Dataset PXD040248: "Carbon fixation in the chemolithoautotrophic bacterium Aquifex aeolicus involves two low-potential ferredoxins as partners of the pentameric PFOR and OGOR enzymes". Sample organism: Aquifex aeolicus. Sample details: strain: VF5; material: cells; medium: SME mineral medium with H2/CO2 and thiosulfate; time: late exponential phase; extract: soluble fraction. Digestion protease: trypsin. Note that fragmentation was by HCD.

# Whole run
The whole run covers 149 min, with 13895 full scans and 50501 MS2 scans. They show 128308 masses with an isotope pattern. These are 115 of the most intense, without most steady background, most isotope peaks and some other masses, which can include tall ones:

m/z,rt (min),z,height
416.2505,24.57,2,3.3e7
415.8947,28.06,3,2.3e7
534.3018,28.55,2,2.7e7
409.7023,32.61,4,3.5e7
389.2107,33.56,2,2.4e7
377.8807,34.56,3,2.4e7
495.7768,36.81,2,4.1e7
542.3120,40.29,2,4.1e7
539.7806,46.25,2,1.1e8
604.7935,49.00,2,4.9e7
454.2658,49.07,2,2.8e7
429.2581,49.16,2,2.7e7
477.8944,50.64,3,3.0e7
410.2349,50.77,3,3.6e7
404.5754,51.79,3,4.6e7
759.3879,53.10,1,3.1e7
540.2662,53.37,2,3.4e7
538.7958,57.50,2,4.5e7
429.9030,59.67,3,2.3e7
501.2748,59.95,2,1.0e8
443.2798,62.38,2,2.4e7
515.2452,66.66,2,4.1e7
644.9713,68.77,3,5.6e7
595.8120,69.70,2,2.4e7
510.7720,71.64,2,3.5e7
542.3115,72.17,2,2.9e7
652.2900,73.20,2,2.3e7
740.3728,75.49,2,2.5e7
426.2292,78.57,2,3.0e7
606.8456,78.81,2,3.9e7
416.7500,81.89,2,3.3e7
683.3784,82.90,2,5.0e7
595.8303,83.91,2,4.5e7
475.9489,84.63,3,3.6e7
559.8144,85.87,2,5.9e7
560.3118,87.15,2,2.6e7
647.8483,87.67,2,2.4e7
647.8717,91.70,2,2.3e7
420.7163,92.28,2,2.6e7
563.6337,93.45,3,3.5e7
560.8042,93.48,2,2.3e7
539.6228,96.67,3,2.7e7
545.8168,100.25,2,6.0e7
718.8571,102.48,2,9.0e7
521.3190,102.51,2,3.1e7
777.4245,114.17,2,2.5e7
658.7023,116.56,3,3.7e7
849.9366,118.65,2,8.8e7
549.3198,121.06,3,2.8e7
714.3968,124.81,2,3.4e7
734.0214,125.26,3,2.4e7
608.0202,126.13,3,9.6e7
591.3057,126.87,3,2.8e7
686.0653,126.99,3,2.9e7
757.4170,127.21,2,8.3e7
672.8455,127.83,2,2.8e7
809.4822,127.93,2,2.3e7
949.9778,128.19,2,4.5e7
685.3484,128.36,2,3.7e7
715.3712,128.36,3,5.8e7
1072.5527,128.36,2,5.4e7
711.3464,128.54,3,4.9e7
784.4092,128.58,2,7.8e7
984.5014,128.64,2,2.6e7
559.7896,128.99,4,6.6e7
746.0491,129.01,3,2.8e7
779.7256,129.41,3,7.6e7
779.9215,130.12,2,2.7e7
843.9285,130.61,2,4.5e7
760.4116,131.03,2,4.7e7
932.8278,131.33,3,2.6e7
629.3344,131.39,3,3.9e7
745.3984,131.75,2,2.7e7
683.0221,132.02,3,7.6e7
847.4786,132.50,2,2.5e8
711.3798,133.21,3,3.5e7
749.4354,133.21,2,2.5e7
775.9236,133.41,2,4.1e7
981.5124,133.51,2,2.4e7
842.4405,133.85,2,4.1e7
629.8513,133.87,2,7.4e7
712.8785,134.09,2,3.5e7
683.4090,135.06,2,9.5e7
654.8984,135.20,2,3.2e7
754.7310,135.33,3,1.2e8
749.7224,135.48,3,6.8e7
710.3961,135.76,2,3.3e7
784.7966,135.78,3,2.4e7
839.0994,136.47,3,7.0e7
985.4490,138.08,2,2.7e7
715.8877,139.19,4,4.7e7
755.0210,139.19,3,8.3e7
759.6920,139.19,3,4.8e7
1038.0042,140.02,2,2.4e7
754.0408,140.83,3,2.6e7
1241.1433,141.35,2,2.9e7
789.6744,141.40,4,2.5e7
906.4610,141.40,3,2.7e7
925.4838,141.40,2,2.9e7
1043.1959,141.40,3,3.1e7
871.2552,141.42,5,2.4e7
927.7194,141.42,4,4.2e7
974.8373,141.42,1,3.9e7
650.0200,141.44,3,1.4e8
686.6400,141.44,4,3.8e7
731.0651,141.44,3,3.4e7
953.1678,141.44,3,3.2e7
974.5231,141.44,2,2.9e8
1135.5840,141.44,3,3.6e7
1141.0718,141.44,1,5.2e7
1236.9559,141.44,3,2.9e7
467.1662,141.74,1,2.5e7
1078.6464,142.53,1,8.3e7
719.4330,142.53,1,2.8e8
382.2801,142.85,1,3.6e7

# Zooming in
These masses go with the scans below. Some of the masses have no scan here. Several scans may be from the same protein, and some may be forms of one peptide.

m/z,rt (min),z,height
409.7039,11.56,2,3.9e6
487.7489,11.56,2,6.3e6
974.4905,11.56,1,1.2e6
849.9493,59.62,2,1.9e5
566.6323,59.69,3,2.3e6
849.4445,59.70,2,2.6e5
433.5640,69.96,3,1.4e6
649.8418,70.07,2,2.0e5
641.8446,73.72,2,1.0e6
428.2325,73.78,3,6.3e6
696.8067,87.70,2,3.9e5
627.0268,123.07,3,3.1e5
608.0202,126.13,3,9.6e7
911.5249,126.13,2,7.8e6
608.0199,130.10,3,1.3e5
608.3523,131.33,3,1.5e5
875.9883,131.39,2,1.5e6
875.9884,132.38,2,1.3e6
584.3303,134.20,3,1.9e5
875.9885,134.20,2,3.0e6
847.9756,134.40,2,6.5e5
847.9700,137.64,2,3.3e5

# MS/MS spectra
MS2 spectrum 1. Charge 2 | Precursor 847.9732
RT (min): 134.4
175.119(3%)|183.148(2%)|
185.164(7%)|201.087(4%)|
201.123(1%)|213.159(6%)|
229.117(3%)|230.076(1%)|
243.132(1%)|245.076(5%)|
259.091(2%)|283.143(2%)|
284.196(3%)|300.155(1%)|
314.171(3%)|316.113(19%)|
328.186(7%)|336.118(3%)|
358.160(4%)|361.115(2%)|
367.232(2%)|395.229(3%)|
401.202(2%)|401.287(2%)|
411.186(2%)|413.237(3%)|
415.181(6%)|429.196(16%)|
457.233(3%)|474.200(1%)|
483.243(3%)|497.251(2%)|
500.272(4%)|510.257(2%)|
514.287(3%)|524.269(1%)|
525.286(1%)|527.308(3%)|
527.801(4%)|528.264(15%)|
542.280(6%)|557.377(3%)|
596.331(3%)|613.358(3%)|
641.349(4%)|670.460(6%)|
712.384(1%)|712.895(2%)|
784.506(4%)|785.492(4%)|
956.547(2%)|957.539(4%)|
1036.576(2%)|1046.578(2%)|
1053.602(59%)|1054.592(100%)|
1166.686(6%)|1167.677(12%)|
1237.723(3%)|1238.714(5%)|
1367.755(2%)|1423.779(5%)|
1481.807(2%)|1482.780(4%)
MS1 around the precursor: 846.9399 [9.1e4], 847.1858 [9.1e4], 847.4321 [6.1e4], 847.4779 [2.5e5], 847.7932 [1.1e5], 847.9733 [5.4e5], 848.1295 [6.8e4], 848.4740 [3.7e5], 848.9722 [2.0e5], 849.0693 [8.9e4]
Ion assignments: y1+ = 175.119, a2+ = 185.164, internal EA = 201.087, internal LD-CO = 201.123, b2+ = 213.159, internal LD = 229.117, internal DE = 245.076, internal EAL = 314.171, internal DEA = 316.113, b3+ = 328.186, internal LDE = 358.160, y3+ = 401.287, internal LDEA = 429.196, b4+ = 457.233, a5+ = 500.272, b5-H2O+ = 510.257, y10++ = 527.801, b5+ = 528.264, y5+ = 557.377, a6+ = 613.358, b6+ = 641.349, y6+ = 670.460, y7+ = 785.492, y9+ = 957.539, y10-H2O+ = 1036.576, y10+ = 1054.592, y11+ = 1167.677, y12+ = 1238.714, y13+ = 1367.755, y14+ = 1482.780
Leading candidate: VLDEALPGDN[Deamidated]IGVLLR
Assignment confidence: high
Next best: none in contention
Protein: Elongation factor Tu (tufA, O66429)

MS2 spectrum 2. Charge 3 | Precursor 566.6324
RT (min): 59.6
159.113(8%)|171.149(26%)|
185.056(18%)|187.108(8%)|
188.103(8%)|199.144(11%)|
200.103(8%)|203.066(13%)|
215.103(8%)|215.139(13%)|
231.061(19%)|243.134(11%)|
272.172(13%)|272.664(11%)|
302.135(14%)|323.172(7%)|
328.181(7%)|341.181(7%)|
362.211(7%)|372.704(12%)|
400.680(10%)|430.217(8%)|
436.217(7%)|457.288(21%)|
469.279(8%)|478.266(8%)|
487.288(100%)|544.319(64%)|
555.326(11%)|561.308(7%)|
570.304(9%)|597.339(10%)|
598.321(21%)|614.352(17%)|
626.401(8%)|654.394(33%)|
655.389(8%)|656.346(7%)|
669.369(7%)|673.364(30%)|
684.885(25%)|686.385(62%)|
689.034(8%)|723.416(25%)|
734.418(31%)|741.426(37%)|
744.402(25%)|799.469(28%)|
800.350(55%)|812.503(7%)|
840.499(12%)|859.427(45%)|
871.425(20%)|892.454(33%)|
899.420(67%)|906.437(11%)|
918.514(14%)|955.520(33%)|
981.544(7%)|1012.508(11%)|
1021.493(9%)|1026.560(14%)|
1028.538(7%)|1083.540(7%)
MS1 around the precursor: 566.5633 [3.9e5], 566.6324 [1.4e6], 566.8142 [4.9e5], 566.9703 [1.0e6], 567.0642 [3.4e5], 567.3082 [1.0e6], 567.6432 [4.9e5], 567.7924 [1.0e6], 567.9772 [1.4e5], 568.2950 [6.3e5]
Ion assignments: y4-NH3++ = 187.108, internal AQ = 200.103, a2+ = 203.066, internal DV = 215.103, b2+ = 231.061, a3+ = 302.135, internal PGSV = 341.181, b7++ = 400.680, y5-H2O+ = 469.279, y5+ = 487.288, y6-H2O+ = 597.339, y6-NH3+ = 598.321, y13++ = 684.885, y7+ = 686.385, y14++ = 734.418, y8+ = 799.469, b7+ = 800.350, a8+ = 871.425, b8+ = 899.420, b9+ = 1012.508, b10+ = 1083.540
Leading candidate: DDVERGQVLAQPGSVK
Assignment confidence: high
Next best: none in contention
Protein: Elongation factor Tu (tufA, O66429)
Likely co-fragmented peptide: VRIEGVSVDAESGKPR (3+, m/z 566.98): y2+ = 272.172, y4+ = 457.288, y5+ = 544.319, b5+ = 555.326, b6+ = 654.394, y6+ = 673.364, b7+ = 741.426, y7+ = 744.402, b8+ = 840.499, y8+ = 859.427, b9+ = 955.520, b10+ = 1026.560

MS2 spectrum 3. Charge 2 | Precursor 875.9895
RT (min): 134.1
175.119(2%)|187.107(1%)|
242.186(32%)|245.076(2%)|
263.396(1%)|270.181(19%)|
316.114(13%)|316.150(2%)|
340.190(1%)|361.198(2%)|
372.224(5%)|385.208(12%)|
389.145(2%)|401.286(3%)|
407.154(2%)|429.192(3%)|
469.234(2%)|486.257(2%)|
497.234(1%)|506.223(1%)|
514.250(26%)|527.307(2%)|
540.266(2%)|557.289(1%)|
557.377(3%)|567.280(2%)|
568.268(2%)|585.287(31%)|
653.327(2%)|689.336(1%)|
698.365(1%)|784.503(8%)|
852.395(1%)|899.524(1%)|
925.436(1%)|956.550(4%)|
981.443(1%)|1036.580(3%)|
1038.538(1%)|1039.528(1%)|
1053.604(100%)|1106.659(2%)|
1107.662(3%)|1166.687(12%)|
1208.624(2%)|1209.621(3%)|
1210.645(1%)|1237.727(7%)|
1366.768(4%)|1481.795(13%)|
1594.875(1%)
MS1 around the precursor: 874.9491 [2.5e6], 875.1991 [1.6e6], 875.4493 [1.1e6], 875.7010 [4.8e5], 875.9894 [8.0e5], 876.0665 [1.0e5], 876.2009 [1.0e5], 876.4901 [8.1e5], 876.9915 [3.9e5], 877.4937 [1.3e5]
Compared with scan 1, this peptide measures about 56.03 Da heavier. The peaks in common include scan 1's y1+, y3+ and y5+.
Ion assignments: y1+ = 175.119, a2+ = 242.186, internal DE = 245.076, b2+ = 270.181, internal DEA = 316.114, b3+ = 385.208, y3+ = 401.286, a4+ = 486.257, internal PGDNI = 497.234, b4+ = 514.250, y10++ = 527.307, a5+ = 557.289, y5+ = 557.377, b5-H2O+ = 567.280, b5+ = 585.287, b6+ = 698.365, y7+ = 784.503, y8+ = 899.524, y9+ = 956.550, y10-NH3+ = 1036.580, y10+ = 1053.604, y11+ = 1166.687, y12+ = 1237.727, y13+ = 1366.768, y14+ = 1481.795, y15+ = 1594.875
Leading candidate: [Carbamidomethyl]-VLDEALPGDNIGVLLR
Assignment confidence: moderate
Next best: none in contention
Protein: Elongation factor Tu (tufA, O66429), if the peptide is right

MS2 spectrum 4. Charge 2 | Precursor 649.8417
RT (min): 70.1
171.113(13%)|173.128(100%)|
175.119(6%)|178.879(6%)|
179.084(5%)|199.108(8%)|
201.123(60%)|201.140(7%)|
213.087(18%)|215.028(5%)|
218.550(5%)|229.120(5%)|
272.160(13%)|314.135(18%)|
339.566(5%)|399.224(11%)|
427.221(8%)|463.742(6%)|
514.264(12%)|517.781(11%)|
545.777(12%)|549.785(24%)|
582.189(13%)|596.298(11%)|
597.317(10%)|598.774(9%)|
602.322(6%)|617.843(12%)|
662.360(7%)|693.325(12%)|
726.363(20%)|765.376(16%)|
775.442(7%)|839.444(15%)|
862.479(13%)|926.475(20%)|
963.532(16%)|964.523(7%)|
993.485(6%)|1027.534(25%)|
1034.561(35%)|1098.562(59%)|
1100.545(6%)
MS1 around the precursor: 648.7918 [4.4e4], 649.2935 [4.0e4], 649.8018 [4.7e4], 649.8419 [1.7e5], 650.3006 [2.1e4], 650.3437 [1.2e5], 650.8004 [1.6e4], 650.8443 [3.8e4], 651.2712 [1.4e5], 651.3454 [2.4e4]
Ion assignments: internal VA = 171.113, a2+ = 173.128, b2+ = 201.123, b3+ = 272.160, y7++ = 463.742, y8++ = 514.264, y9-CH4SO++ = 517.781, y9++ = 549.785, y4+ = 597.317, parent-CH4SO++ = 617.843, y5-CH4SO+ = 662.360, y5+ = 726.363, y6-CH4SO+ = 775.442, y6+ = 839.444, y7-CH4SO+ = 862.479, y7+ = 926.475, y9-CH4SO+ = 1034.561, y9+ = 1098.562
Leading candidate: TVATSIEM[Oxidation]FRK
Assignment confidence: very high
Next best: none in contention
Protein: Elongation factor Tu (tufA, O66429)

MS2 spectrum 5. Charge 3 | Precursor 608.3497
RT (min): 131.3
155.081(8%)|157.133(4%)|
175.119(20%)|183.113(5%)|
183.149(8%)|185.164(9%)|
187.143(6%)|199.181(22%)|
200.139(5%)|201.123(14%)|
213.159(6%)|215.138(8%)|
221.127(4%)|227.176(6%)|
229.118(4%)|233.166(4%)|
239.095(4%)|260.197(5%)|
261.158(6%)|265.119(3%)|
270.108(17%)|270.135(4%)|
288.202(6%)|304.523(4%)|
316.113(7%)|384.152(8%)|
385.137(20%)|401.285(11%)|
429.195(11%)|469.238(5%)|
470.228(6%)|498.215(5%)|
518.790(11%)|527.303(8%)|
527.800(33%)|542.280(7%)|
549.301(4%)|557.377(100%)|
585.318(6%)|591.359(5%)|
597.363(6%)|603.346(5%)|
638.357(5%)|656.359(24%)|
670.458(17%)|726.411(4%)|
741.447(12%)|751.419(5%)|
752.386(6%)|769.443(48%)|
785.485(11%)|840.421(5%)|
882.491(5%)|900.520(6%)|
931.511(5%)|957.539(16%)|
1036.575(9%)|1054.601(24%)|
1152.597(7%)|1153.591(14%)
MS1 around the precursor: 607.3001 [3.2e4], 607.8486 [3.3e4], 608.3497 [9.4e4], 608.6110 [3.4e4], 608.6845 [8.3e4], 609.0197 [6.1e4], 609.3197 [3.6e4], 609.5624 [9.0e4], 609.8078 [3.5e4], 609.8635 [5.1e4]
Against scan 1, the neutral mass is about 128.10 Da heavier. The peaks in common include that scan's y1+, y3+, y5+, y6+, y7+, y9+, y10+ and y10++. Shifted by that mass: scan 1's b4+ to 585.318 (b5+ here), b5+ to 656.359 (b6+ here), b6+ to 769.443 (b7+ here).
Ion assignments: internal PG = 155.081, y1+ = 175.119, internal VL-CO = 185.164, internal LL-CO = 199.181, internal LD-CO = 201.123, internal VL = 213.159, internal LL = 227.176, internal LD = 229.118, internal PGD = 270.108, y2+ = 288.202, internal DEA = 316.113, internal PGDN[Deamidated] = 385.137, y3+ = 401.285, internal LDEA = 429.195, internal PGDN[Deamidated]I = 498.215, y10-H2O++ = 518.790, y10++ = 527.800, y5+ = 557.377, b5+ = 585.318, b6-H2O+ = 638.357, b6+ = 656.359, y6+ = 670.458, a7+ = 741.447, b7+ = 769.443, y7+ = 785.485, y8-H2O+ = 882.491, y8+ = 900.520, y9+ = 957.539, y10-H2O+ = 1036.575, y10+ = 1054.601, b11+ = 1153.591
Leading candidate: KVLDEALPGDN[Deamidated]IGVLLR
Assignment confidence: very high
Next best: none in contention
Protein: Elongation factor Tu (tufA, O66429)

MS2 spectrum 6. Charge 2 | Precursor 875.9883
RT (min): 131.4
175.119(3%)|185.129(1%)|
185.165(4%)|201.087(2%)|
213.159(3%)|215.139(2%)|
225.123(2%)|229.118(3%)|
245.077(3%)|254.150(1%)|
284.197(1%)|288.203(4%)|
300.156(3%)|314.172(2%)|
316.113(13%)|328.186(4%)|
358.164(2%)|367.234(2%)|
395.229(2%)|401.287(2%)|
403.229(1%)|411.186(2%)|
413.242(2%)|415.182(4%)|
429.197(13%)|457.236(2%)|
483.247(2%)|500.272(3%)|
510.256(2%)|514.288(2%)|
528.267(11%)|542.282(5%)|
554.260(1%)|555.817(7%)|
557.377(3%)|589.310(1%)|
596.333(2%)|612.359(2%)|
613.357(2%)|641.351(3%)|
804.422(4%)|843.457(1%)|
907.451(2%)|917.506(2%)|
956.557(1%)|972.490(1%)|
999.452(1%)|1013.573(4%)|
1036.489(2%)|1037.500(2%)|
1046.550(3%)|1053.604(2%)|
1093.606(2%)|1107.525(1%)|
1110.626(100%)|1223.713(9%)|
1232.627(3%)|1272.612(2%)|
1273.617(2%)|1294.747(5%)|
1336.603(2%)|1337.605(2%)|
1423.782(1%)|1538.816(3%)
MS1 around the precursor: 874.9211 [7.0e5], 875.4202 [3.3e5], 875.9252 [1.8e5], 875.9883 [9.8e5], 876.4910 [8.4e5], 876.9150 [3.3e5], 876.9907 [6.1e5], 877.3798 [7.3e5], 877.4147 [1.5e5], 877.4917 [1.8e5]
Relative to scan 1, this peptide measures about 56.03 Da heavier. Recurring here: that scan's b2+, b3+, b5+, b6+, y1+, y3+ and y5+. Moved by the same mass, divided by the ion's charge: scan 1's y9+ to 1013.573, y10+ to 1110.626, y10++ to 555.817, y11+ to 1223.713, y12+ to 1294.747.
Ion assignments: y1+ = 175.119, internal AL = 185.129, a2+ = 185.165, internal EA = 201.087, b2+ = 213.159, internal LD = 229.118, internal DE = 245.077, y2+ = 288.203, internal EAL = 314.172, internal DEA = 316.113, b3+ = 328.186, y3+ = 401.287, internal LDEA = 429.197, a5+ = 500.272, b5-H2O+ = 510.256, b5+ = 528.267, internal PGD[Carbamidomethyl]NI = 554.260, y10++ = 555.817, y5+ = 557.377, y11++ = 612.359, a6+ = 613.357, b6+ = 641.351, y8+ = 956.557, y9+ = 1013.573, y10-NH3+ = 1093.606, y10+ = 1110.626, y11+ = 1223.713, y12+ = 1294.747, y13+ = 1423.782, y14+ = 1538.816
Leading candidate: VLDEALPGD[Carbamidomethyl]NIGVLLR
Assignment confidence: moderate
Next best: none in contention
Protein: Elongation factor Tu (tufA, O66429), if the peptide is right

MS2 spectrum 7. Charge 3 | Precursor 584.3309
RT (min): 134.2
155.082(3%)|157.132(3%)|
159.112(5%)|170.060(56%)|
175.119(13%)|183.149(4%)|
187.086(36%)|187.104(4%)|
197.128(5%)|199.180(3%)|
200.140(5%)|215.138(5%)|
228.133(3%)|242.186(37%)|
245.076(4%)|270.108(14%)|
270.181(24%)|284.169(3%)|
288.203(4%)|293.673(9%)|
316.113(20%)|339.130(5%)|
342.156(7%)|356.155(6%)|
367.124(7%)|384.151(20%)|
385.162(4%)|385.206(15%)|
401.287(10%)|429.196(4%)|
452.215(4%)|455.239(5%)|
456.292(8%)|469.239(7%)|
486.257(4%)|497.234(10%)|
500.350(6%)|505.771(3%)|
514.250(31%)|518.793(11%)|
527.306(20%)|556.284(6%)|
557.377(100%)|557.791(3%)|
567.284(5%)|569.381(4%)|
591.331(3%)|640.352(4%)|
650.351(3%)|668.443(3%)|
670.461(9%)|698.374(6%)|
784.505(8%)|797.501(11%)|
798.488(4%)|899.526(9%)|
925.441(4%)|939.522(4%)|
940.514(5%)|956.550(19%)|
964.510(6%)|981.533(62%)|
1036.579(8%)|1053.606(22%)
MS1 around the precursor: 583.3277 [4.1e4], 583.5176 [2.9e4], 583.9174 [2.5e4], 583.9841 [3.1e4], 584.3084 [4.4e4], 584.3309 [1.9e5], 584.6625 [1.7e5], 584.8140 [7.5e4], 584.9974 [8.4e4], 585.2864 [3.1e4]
Against scan 1, the neutral mass is about 56.04 Da heavier. The peaks in common include scan 1's y1+, y3+, y5+ and y6+.
Ion assignments: internal PG = 155.082, y1+ = 175.119, internal NI-CO = 200.140, internal NI = 228.133, a2+ = 242.186, internal DE = 245.076, internal PGD = 270.108, b2+ = 270.181, y2+ = 288.203, internal DEA = 316.113, internal PGDN = 384.151, b3+ = 385.206, y3+ = 401.287, internal LDEA = 429.196, a4+ = 486.257, internal PGDNI = 497.234, y4+ = 500.350, b4+ = 514.250, y10-NH3++ = 518.793, y10++ = 527.306, y5+ = 557.377, y6+ = 670.461, b6+ = 698.374, y7+ = 784.505, y8+ = 899.526, y9-NH3+ = 939.522, y9+ = 956.550, y10-NH3+ = 1036.579, y10+ = 1053.606
Leading candidate: [Carbamidomethyl]-VLDEALPGDNIGVLLR
Assignment confidence: moderate
Next best: none in contention
Protein: Elongation factor Tu (tufA, O66429), if the peptide is right

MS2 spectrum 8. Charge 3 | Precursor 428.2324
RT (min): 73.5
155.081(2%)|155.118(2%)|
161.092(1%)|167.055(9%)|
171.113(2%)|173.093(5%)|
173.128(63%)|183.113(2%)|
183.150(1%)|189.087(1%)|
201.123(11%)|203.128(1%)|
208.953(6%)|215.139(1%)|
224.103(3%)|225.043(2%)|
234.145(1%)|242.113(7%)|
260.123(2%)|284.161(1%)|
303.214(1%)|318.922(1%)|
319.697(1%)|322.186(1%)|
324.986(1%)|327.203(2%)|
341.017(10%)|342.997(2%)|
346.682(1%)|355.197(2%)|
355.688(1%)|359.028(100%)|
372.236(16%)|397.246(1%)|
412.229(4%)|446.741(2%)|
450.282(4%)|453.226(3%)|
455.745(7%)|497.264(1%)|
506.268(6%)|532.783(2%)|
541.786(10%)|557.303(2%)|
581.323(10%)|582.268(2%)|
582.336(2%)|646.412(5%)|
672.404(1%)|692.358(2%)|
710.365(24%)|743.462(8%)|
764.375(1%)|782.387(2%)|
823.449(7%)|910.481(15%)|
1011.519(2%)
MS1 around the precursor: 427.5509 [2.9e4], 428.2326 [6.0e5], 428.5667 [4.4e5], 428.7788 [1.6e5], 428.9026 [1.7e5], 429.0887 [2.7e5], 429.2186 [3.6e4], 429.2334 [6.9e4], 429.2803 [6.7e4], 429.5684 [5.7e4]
Against scan 4, this peptide measures about 15.99 Da lighter. Shared peaks include that scan's b2+. Moved by the same mass, divided by the ion's charge: scan 4's y4+ to 581.323, y5+ to 710.365, y6+ to 823.449, y7+ to 910.481, y7++ to 455.745.
Ion assignments: internal AT-H2O = 155.081, internal TS-CO = 161.092, internal VA = 171.113, internal AT = 173.093, a2+ = 173.128, b2-H2O+ = 183.113, internal TS = 189.087, b2+ = 201.123, internal ATS-H2O = 242.113, internal ATS = 260.123, y2+ = 303.214, y5-H2O++ = 346.682, b4-H2O+ = 355.197, y5++ = 355.688, y6++ = 412.229, y7-H2O++ = 446.741, y3+ = 450.282, y7++ = 455.745, y8-H2O++ = 497.264, y8++ = 506.268, y9-H2O++ = 532.783, y9++ = 541.786, y4+ = 581.323, y5-H2O+ = 692.358, y5+ = 710.365, y6+ = 823.449, y7+ = 910.481
Leading candidate: TVATSIEMFRK
Assignment confidence: very high
Next best: none in contention
Protein: Elongation factor Tu (tufA, O66429)

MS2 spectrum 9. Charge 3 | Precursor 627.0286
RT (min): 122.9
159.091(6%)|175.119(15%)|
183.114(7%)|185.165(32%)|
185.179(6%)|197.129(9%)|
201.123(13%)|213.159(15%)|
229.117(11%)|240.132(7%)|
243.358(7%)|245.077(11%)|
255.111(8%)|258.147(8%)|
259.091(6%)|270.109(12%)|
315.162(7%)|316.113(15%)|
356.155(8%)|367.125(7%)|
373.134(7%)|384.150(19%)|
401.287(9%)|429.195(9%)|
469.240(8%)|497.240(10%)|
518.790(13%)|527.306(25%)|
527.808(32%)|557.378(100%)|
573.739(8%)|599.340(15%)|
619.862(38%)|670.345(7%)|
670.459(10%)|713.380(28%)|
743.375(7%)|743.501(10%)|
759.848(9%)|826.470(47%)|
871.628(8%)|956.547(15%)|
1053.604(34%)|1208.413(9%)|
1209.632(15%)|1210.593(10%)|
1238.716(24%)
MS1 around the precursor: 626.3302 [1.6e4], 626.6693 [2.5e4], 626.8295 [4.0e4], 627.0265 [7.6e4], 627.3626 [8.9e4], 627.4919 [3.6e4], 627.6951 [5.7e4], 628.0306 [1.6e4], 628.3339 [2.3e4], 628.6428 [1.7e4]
Ion assignments: y1+ = 175.119, internal VL-CO = 185.165, internal VL = 213.159, internal PGD = 270.109, internal D[Carbamidomethyl]EA = 373.134, internal PGDN = 384.150, y3+ = 401.287, y10-NH3++ = 518.790, y10++ = 527.306, y10++ M+1 = 527.808, y5+ = 557.378, y6+ = 670.459, b6+ = 713.380, b7+ = 826.470, y9+ = 956.547, y10+ = 1053.604
Leading candidate: KVLD[Carbamidomethyl]EALPGDNIGVLLR
Assignment confidence: very low
Next best: KVLDE[Carbamidomethyl]ALPGDNIGVLLR, very low
Positional isomers that this scan does not fully resolve.
Protein: Elongation factor Tu (tufA, O66429), if the peptide is right

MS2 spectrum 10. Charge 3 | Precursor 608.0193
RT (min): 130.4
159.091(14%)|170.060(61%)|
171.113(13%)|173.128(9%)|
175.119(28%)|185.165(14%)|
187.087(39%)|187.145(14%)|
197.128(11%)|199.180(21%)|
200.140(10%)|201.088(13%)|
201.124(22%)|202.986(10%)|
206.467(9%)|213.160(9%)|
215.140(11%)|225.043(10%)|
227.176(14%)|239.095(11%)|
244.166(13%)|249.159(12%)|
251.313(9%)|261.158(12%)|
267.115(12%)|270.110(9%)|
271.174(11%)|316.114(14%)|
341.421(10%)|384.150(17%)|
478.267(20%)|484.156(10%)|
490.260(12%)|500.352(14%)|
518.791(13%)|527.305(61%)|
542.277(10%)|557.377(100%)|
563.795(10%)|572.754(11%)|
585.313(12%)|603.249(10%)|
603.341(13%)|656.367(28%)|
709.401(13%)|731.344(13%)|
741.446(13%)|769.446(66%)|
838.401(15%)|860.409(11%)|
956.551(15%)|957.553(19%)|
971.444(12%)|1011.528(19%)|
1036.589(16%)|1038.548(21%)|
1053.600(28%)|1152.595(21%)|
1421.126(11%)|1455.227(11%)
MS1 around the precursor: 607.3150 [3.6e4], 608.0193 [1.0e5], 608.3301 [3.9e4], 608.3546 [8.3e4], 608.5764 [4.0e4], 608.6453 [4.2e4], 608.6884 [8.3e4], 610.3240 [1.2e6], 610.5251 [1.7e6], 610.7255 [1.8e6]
Compared with scan 5, the neutral mass is about 0.99 Da lighter. The peaks in common include scan 5's b6+, b7+, y1+ and y5+. Shifted by that mass, divided by the ion's charge: that scan's b11+ to 1152.595, y9+ to 956.551, y10+ to 1053.600, y10++ to 527.305.
Ion assignments: y1+ = 175.119, internal PGD = 270.110, y2-NH3+ = 271.174, internal DEA = 316.114, internal PGDN = 384.150, y4+ = 500.352, y10-NH3++ = 518.791, y10++ = 527.305, y5+ = 557.377, b6+ = 656.367, a7+ = 741.446, b7+ = 769.446, y9+ = 956.551, y10-NH3+ = 1036.589, b10+ = 1038.548, y10+ = 1053.600, b11+ = 1152.595
Leading candidate: KVLDEALPGDNIGVLLR
Assignment confidence: very high
Next best: none in contention
Protein: Elongation factor Tu (tufA, O66429)

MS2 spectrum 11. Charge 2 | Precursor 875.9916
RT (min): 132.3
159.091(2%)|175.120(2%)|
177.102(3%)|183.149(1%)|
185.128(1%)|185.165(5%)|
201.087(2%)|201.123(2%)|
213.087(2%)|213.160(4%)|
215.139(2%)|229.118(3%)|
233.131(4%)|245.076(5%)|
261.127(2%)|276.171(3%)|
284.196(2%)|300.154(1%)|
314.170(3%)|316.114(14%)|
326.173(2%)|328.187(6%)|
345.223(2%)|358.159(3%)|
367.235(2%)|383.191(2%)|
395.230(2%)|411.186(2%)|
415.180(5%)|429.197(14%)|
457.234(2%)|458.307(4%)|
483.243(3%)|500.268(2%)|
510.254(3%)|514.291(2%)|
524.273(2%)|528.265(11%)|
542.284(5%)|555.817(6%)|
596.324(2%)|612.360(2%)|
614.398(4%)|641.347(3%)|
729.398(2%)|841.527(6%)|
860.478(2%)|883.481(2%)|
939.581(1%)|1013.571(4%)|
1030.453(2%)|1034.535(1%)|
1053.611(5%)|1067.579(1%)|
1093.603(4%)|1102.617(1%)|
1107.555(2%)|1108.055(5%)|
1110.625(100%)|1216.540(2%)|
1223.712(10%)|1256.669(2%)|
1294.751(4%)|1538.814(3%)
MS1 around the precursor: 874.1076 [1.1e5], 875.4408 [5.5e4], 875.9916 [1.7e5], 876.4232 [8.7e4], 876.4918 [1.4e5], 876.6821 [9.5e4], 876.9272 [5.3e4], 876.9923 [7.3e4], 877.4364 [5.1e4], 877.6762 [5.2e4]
Ion assignments: none made
Leading candidate: unknown

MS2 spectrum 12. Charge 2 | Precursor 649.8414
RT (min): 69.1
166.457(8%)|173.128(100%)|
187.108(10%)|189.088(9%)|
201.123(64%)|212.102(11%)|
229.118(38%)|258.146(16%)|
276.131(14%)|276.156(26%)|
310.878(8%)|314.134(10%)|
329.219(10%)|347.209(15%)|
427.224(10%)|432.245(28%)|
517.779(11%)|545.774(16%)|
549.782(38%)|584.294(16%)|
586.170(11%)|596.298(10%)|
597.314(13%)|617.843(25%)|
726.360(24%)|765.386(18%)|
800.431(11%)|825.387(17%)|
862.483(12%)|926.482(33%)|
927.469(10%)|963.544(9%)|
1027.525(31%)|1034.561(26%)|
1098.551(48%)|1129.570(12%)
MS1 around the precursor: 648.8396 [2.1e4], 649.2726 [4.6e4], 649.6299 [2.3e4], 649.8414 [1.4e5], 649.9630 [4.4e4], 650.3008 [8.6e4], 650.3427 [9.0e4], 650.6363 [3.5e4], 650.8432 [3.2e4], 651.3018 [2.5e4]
Same precursor as scan 4. Shared peaks include that scan's b2+, y4+, y5+, y7+, y9+ and y9++.
Ion assignments: a2+ = 173.128, internal TS = 189.088, b2+ = 201.123, y9++ = 549.782, y4+ = 597.314, parent-CH4SO++ = 617.843, y5+ = 726.360, y7-CH4SO+ = 862.483, y7+ = 926.482, y8+ = 1027.525, y9-CH4SO+ = 1034.561, y9+ = 1098.551
Leading candidate: TVATSIEM[Oxidation]FRK
Assignment confidence: very high
Next best: none in contention
Protein: Elongation factor Tu (tufA, O66429)

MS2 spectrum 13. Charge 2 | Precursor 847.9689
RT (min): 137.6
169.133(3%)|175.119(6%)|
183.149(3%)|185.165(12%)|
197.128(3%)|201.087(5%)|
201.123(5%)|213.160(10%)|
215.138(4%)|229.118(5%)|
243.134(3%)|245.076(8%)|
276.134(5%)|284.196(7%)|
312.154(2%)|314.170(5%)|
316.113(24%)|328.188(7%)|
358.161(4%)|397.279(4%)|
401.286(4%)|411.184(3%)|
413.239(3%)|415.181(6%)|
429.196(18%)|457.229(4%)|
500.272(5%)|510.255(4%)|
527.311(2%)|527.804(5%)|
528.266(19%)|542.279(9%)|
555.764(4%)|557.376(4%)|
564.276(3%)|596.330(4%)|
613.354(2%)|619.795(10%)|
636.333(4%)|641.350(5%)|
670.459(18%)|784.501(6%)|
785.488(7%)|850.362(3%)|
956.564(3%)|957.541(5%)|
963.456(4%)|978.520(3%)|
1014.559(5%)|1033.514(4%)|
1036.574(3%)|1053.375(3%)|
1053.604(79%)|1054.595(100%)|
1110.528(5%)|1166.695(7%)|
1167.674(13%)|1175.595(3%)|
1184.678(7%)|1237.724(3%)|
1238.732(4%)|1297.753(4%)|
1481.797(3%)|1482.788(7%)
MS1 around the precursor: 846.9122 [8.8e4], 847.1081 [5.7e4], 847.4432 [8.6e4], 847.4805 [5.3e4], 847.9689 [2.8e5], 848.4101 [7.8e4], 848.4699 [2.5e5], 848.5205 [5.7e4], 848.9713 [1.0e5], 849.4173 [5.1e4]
The same precursor as scan 1, but 3 min later. The peaks in common include scan 1's y5+, y6+, y7+, y9+, y10+, y10++, y11+ and y14+.
Ion assignments: y1+ = 175.119, a2+ = 185.165, internal EA = 201.087, internal LD-CO = 201.123, b2+ = 213.160, internal LD = 229.118, internal DE = 245.076, internal EAL = 314.170, internal DEA = 316.113, b3+ = 328.188, internal LDE = 358.161, y3+ = 401.286, internal LDEA = 429.196, b4+ = 457.229, a5+ = 500.272, b5-H2O+ = 510.255, y10++ = 527.804, b5+ = 528.266, y5+ = 557.376, a6+ = 613.354, b6+ = 641.350, y6+ = 670.459, y7+ = 785.488, y9+ = 957.541, y10-H2O+ = 1036.574, y10+ = 1054.595, y11+ = 1167.674, y14+ = 1482.788
Leading candidate: VLDEALPGDN[Deamidated]IGVLLR
Assignment confidence: very high
Next best: none in contention
Protein: Elongation factor Tu (tufA, O66429)

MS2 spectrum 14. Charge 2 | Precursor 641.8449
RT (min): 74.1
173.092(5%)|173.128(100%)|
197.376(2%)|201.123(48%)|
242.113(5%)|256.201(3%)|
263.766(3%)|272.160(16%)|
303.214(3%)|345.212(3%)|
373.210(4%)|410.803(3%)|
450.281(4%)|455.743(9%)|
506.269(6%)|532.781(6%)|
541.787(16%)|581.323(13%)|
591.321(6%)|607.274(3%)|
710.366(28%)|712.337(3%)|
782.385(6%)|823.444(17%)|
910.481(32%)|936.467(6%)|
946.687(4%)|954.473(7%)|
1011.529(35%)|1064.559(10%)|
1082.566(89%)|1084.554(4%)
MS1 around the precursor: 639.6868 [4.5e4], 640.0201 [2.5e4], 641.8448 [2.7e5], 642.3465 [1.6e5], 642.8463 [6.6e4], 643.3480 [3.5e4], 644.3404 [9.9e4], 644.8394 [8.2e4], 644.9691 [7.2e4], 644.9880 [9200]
Same neutral mass as scan 8, in a different charge state. Recurring here: scan 8's y3+, y4+, y5+, y6+, y7+, y7++, y8++ and y9++.
Ion assignments: internal AT = 173.092, a2+ = 173.128, b2+ = 201.123, b3+ = 272.160, y2+ = 303.214, a4+ = 345.212, b4+ = 373.210, y3+ = 450.281, y7++ = 455.743, y8++ = 506.269, y9-H2O++ = 532.781, y9++ = 541.787, y4+ = 581.323, y10++ = 591.321, y5+ = 710.366, y6+ = 823.444, y7+ = 910.481, y8+ = 1011.529, y9-H2O+ = 1064.559, y9+ = 1082.566
Leading candidate: TVATSIEMFRK
Assignment confidence: very high
Next best: none in contention
Protein: Elongation factor Tu (tufA, O66429)

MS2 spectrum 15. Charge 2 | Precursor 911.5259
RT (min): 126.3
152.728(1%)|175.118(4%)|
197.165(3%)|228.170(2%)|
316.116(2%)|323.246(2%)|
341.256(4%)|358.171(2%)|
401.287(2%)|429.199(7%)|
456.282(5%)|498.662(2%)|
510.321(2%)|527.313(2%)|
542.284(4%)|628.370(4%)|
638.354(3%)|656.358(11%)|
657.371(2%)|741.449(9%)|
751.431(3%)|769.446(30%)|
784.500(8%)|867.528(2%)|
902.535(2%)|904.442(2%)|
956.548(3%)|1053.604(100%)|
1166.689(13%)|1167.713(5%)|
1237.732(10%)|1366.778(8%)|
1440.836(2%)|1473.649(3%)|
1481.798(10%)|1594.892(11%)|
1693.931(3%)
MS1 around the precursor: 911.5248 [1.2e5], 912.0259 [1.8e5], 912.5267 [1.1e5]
Same neutral mass as scan 10, at another charge, but 4 min earlier. Recurring here: that scan's b6+, b7+, y1+, y9+, y10+ and y10++.
Ion assignments: y1+ = 175.118, b2+ = 228.170, internal DEA = 316.116, b3-H2O+ = 323.246, b3+ = 341.256, y3+ = 401.287, internal LDEA = 429.199, b4+ = 456.282, y10++ = 527.313, a6+ = 628.370, b6-H2O+ = 638.354, b6+ = 656.358, a7+ = 741.449, b7-H2O+ = 751.431, b7+ = 769.446, y7+ = 784.500, parent-H2O++ = 902.535, y9+ = 956.548, y10+ = 1053.604, y11+ = 1166.689, y12+ = 1237.732, y13+ = 1366.778, y14+ = 1481.798, y15+ = 1594.892, y16+ = 1693.931
Leading candidate: KVLDEALPGDNIGVLLR
Assignment confidence: very high
Next best: none in contention
Protein: Elongation factor Tu (tufA, O66429)

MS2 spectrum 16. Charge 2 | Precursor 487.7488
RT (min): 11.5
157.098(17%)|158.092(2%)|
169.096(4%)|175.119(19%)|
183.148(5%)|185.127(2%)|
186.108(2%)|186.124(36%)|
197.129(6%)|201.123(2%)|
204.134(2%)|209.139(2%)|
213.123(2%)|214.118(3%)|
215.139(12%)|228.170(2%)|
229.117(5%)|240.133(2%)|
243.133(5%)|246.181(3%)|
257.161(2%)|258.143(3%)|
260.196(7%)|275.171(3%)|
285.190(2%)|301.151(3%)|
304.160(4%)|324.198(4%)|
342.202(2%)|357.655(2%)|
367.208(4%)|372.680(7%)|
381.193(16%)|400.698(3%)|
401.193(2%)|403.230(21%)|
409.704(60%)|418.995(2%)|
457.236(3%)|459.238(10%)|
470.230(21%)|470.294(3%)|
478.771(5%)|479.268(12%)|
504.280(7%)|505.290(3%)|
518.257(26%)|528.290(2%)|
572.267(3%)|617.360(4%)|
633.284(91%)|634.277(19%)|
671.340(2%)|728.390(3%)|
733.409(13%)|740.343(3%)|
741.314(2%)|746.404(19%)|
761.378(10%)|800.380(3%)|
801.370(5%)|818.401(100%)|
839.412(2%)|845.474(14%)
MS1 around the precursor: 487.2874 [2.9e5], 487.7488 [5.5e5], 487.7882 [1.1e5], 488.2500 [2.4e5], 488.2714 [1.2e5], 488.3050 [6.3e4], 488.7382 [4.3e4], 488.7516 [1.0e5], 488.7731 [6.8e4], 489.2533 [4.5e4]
Ion assignments: b2+ = 157.098, y1-NH3+ = 158.092, y1+ = 175.119, a3+ = 186.124, internal VE-CO = 201.123, b3+ = 214.118, internal VE = 229.117, internal VGK = 285.190, internal GKD = 301.151, y2+ = 304.160, y6-NH3++ = 372.680, y6++ = 381.193, y7-NH3++ = 401.193, y3+ = 403.230, y7++ = 409.704, b5+ = 457.236, y8++ = 459.238, y4+ = 518.257, b6+ = 572.267, y5+ = 633.284, b7+ = 671.340, y6+ = 761.378, b8+ = 800.380, y7-NH3+ = 801.370, y7+ = 818.401
Leading candidate: GVGKDDVER
Assignment confidence: very high
Next best: none in contention
Protein: Elongation factor Tu (tufA, O66429)

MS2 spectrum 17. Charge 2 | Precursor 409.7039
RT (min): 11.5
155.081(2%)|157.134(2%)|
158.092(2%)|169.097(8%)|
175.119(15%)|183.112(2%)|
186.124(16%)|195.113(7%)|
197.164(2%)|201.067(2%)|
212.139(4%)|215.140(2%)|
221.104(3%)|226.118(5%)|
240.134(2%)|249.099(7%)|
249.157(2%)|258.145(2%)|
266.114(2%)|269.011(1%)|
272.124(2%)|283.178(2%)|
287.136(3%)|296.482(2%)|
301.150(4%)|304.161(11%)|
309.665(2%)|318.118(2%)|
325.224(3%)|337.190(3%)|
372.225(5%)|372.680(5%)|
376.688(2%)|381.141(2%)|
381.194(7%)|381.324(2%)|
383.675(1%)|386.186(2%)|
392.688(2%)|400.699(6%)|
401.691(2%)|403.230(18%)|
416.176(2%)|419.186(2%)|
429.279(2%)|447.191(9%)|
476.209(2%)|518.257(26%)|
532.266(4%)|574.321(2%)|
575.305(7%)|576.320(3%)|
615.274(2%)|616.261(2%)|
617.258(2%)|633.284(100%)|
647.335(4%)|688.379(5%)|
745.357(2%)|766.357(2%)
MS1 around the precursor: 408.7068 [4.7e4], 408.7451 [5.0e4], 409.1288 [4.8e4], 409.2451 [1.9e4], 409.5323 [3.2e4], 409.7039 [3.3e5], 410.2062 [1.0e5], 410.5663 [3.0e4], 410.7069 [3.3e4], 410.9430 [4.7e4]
Against scan 16, the neutral mass is about 156.09 Da lighter. The two peak together, so the shorter may have broken off the longer in the ion source. The peaks in common include scan 16's y1+, y2+, y3+, y4+, y5+ and y6++. Moved by the same mass: that scan's b5+ to 301.150 (b3+ here), b6+ to 416.176 (b4+ here).
Ion assignments: y1-NH3+ = 158.092, b2-NH3+ = 169.097, y1+ = 175.119, b2+ = 186.124, y2-NH3+ = 287.136, b3+ = 301.150, y2+ = 304.161, y6-NH3++ = 372.680, y6++ = 381.194, parent-H2O++ = 400.699, y3+ = 403.230, b4+ = 416.176, y4+ = 518.257, y5-H2O+ = 615.274, y5-NH3+ = 616.261, y5+ = 633.284
Leading candidate: GKDDVER
Assignment confidence: very high
Next best: none in contention
Protein: Elongation factor Tu (tufA, O66429)

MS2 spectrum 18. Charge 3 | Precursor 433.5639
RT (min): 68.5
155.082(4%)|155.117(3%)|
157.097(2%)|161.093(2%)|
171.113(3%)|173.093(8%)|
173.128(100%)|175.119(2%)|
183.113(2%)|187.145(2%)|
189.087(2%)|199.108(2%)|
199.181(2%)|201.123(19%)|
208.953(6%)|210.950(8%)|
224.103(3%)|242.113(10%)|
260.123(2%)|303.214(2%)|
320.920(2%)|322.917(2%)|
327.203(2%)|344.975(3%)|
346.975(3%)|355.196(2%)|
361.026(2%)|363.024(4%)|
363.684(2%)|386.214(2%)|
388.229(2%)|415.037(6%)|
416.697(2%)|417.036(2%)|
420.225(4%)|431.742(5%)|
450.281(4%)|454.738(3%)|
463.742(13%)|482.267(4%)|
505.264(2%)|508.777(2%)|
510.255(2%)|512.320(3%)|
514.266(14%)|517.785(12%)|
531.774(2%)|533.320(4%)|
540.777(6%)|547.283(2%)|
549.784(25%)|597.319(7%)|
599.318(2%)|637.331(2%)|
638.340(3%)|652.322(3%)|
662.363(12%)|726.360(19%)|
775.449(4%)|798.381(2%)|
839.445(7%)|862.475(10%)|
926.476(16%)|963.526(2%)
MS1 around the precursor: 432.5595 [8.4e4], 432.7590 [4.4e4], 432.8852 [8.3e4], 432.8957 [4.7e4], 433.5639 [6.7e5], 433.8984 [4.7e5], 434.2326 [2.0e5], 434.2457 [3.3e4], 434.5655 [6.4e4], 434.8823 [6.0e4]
The same neutral mass as scan 4, at another charge, but 2 min earlier. Shared peaks include scan 4's b2+, y4+, y5+, y6+, y7+, y7++, y8++ and y9++.
Ion assignments: internal AT-H2O = 155.082, internal TS-CO = 161.093, internal VA = 171.113, internal AT = 173.093, a2+ = 173.128, b2-H2O+ = 183.113, internal TS = 189.087, b2+ = 201.123, internal ATS-H2O = 242.113, internal ATS = 260.123, y2+ = 303.214, b4-H2O+ = 355.196, y5++ = 363.684, y6-CH4SO++ = 388.229, y6++ = 420.225, y7-CH4SO++ = 431.742, y3+ = 450.281, y7-H2O++ = 454.738, y7++ = 463.742, y8-CH4SO++ = 482.267, y8-H2O++ = 505.264, y8++ = 514.266, y9-CH4SO++ = 517.785, y4-CH4SO+ = 533.320, y9-H2O++ = 540.777, y9++ = 549.784, y4+ = 597.319, y10++ = 599.318, y5-CH4SO+ = 662.363, y5+ = 726.360, y6-CH4SO+ = 775.449, y6+ = 839.445, y7-CH4SO+ = 862.475, y7+ = 926.476, y8-CH4SO+ = 963.526
Leading candidate: TVATSIEM[Oxidation]FRK
Assignment confidence: very high
Next best: none in contention
Protein: Elongation factor Tu (tufA, O66429)

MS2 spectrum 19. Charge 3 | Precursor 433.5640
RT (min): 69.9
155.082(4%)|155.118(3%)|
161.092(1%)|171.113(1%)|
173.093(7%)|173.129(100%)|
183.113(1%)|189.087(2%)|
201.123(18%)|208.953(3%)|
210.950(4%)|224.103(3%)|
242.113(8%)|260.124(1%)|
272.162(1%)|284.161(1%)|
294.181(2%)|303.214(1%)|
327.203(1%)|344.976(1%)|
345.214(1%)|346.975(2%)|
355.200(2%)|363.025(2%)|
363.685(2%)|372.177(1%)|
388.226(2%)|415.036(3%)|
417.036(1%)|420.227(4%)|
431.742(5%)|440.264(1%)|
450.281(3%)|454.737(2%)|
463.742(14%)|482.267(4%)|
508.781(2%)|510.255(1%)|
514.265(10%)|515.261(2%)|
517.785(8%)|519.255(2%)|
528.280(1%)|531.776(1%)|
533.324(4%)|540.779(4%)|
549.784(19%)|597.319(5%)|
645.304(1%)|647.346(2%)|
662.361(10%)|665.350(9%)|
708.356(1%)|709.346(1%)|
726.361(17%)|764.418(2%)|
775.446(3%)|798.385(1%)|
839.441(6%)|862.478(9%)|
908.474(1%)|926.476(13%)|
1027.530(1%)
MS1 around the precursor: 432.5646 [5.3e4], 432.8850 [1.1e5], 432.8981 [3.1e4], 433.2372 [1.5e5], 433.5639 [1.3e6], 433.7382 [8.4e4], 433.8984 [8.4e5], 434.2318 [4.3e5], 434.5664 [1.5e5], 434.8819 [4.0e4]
Same precursor as scan 18. Recurring here: scan 18's y5+, y5++, y6+, y6++, y7+, y7++, y8++ and y9++.
Ion assignments: internal AT-H2O = 155.082, internal TS-CO = 161.092, internal VA = 171.113, internal AT = 173.093, a2+ = 173.129, b2-H2O+ = 183.113, internal TS = 189.087, b2+ = 201.123, internal ATS-H2O = 242.113, internal ATS = 260.124, b3+ = 272.162, y2+ = 303.214, b4-H2O+ = 355.200, y5++ = 363.685, y6-CH4SO++ = 388.226, y6++ = 420.227, y7-CH4SO++ = 431.742, y3+ = 450.281, y7-H2O++ = 454.737, y7++ = 463.742, y8-CH4SO++ = 482.267, y8++ = 514.265, y9-CH4SO++ = 517.785, y4-CH4SO+ = 533.324, y9-H2O++ = 540.779, y9++ = 549.784, y4+ = 597.319, y5-CH4SO+ = 662.361, y5-H2O+ = 708.356, y5+ = 726.361, y6-CH4SO+ = 775.446, y6+ = 839.441, y7-CH4SO+ = 862.478, y7-H2O+ = 908.474, y7+ = 926.476, y8+ = 1027.530
Leading candidate: TVATSIEM[Oxidation]FRK
Assignment confidence: very high
Next best: none in contention
Protein: Elongation factor Tu (tufA, O66429)

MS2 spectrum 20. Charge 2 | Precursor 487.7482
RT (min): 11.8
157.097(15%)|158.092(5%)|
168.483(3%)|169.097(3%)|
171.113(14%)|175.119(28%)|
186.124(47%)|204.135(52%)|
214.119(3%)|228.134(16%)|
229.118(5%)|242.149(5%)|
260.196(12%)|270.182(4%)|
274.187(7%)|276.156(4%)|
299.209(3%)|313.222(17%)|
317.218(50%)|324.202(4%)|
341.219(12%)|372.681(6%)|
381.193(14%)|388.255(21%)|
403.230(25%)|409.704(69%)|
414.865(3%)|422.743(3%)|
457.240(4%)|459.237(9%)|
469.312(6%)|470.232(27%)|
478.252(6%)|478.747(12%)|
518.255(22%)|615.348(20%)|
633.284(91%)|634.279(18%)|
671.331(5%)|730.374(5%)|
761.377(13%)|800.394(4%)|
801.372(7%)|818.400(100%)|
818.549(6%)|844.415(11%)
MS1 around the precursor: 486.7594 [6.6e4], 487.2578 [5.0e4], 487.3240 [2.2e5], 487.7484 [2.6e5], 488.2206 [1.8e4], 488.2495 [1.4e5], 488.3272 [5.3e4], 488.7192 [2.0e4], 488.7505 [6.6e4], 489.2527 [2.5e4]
The same precursor as scan 16 and at about the same time. Recurring here: scan 16's y3+, y4+, y5+, y6+, y6++, y7+, y7++ and y8++.
Ion assignments: b2+ = 157.097, y1-NH3+ = 158.092, y1+ = 175.119, a3+ = 186.124, b3+ = 214.119, internal VE = 229.118, b4-H2O+ = 324.202, y6-NH3++ = 372.681, y6++ = 381.193, y3+ = 403.230, y7++ = 409.704, b5+ = 457.240, y8++ = 459.237, parent-H2O++ = 478.747, y4+ = 518.255, y5+ = 633.284, b7+ = 671.331, y6+ = 761.377, y7-NH3+ = 801.372, y7+ = 818.400
Leading candidate: GVGKDDVER
Assignment confidence: very high
Next best: none in contention
Protein: Elongation factor Tu (tufA, O66429)

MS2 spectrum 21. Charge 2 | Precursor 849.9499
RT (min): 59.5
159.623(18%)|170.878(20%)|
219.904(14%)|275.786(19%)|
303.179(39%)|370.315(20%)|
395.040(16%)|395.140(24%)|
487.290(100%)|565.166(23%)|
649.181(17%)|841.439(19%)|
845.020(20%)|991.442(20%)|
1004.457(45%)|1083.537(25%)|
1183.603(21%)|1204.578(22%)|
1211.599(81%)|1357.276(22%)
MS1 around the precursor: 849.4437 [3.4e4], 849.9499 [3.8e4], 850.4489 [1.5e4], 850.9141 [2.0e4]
Ion assignments: y5+ = 487.290, b10+ = 1083.537, a11+ = 1183.603, b11+ = 1211.599
Leading candidate: DDVERGQVLAQPGSVK via the M+1 peak
Assignment confidence: low
Next best: none in contention
Protein: Elongation factor Tu (tufA, O66429), if the peptide is right

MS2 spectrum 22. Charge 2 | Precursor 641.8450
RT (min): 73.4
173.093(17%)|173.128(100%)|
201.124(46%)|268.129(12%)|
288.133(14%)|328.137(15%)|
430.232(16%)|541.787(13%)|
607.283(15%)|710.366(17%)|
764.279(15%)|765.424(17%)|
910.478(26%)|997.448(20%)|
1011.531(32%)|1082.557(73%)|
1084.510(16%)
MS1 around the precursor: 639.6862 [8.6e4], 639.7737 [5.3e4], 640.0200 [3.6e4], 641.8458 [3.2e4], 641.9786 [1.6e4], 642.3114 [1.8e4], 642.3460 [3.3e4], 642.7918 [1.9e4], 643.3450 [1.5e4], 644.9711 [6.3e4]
Same neutral mass as scan 8, in a different charge state and at about the same time. Shared peaks include that scan's b2+, y5+, y7+ and y9++.
Ion assignments: internal AT = 173.093, a2+ = 173.128, b2+ = 201.124, y9++ = 541.787, y5+ = 710.366, y7+ = 910.478, y8+ = 1011.531, y9+ = 1082.557
Leading candidate: TVATSIEMFRK
Assignment confidence: high
Next best: none in contention
Protein: Elongation factor Tu (tufA, O66429)

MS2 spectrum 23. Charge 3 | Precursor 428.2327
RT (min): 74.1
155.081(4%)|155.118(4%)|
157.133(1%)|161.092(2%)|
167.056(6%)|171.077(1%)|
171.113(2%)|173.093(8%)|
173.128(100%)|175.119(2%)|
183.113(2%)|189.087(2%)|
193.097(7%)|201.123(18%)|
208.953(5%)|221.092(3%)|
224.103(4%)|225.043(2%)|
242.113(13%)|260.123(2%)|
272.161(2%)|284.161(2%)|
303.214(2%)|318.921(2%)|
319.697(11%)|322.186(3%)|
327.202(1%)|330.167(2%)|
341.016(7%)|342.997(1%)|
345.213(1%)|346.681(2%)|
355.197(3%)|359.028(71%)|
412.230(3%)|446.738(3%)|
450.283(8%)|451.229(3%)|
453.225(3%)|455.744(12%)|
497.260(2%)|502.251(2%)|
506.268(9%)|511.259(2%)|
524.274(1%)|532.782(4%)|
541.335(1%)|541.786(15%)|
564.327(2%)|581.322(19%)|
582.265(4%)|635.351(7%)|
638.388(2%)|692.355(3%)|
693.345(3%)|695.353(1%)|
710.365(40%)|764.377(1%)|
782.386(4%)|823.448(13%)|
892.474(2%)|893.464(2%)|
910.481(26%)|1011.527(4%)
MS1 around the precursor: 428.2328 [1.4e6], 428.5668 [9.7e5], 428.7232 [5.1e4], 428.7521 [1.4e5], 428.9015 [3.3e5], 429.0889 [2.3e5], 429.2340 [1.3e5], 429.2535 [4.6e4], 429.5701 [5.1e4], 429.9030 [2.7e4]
Same neutral mass as scan 22, in a different charge state. Recurring here: scan 22's b2+, y5+, y7+, y8+ and y9++.
Ion assignments: internal AT-H2O = 155.081, internal TS-CO = 161.092, internal TS-H2O = 171.077, internal VA = 171.113, internal AT = 173.093, a2+ = 173.128, b2-H2O+ = 183.113, internal TS = 189.087, b2+ = 201.123, internal ATS-H2O = 242.113, internal ATS = 260.123, b3+ = 272.161, y2+ = 303.214, internal SIE = 330.167, y5-H2O++ = 346.681, b4-H2O+ = 355.197, y6++ = 412.230, y7-H2O++ = 446.738, y3+ = 450.283, y7++ = 455.744, y8-H2O++ = 497.260, y8++ = 506.268, y9-H2O++ = 532.782, y9++ = 541.786, y4+ = 581.322, y5-H2O+ = 692.355, y5-NH3+ = 693.345, y5+ = 710.365, y6+ = 823.448, y7-H2O+ = 892.474, y7+ = 910.481, y8+ = 1011.527
Leading candidate: TVATSIEMFRK
Assignment confidence: very high
Next best: none in contention
Protein: Elongation factor Tu (tufA, O66429)

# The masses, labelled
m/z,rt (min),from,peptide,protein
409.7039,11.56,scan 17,GKDDVER,tufA
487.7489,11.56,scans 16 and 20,GVGKDDVER,tufA
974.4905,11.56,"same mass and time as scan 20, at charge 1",GVGKDDVER,tufA
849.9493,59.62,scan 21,DDVERGQVLAQPGSVK via the M+1 peak (uncertain),"tufA, if the peptide is right"
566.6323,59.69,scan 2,DDVERGQVLAQPGSVK,tufA
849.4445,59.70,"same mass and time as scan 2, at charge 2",DDVERGQVLAQPGSVK,tufA
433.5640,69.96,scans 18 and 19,TVATSIEM[Oxidation]FRK,tufA
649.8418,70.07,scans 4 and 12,TVATSIEM[Oxidation]FRK,tufA
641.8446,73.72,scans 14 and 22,TVATSIEMFRK,tufA
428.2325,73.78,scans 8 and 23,TVATSIEMFRK,tufA
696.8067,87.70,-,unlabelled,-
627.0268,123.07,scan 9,KVLD[Carbamidomethyl]EALPGDNIGVLLR (only a guess),"tufA, if the peptide is right"
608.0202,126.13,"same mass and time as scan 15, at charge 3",KVLDEALPGDNIGVLLR,tufA
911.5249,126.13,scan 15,KVLDEALPGDNIGVLLR,tufA
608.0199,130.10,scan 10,KVLDEALPGDNIGVLLR,tufA
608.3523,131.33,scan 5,KVLDEALPGDN[Deamidated]IGVLLR,tufA
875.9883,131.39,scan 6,VLDEALPGD[Carbamidomethyl]NIGVLLR (uncertain),"tufA, if the peptide is right"
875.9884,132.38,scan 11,unlabelled,-
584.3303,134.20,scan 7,[Carbamidomethyl]-VLDEALPGDNIGVLLR (uncertain),"tufA, if the peptide is right"
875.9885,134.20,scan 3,[Carbamidomethyl]-VLDEALPGDNIGVLLR (uncertain),"tufA, if the peptide is right"
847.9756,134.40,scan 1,VLDEALPGDN[Deamidated]IGVLLR,tufA
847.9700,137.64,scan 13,VLDEALPGDN[Deamidated]IGVLLR,tufA

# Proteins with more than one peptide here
- Scans 1, 2, 4, 5, 8, 10, 12, 13, 14, 15, 16, 17, 18, 19, 20, 22 and 23: 6 peptides of Elongation factor Tu (tufA, O66429). These scans cover residues 264-310 of its 405 residues. Scans 3, 6, 7, 9 and 21 may belong here too.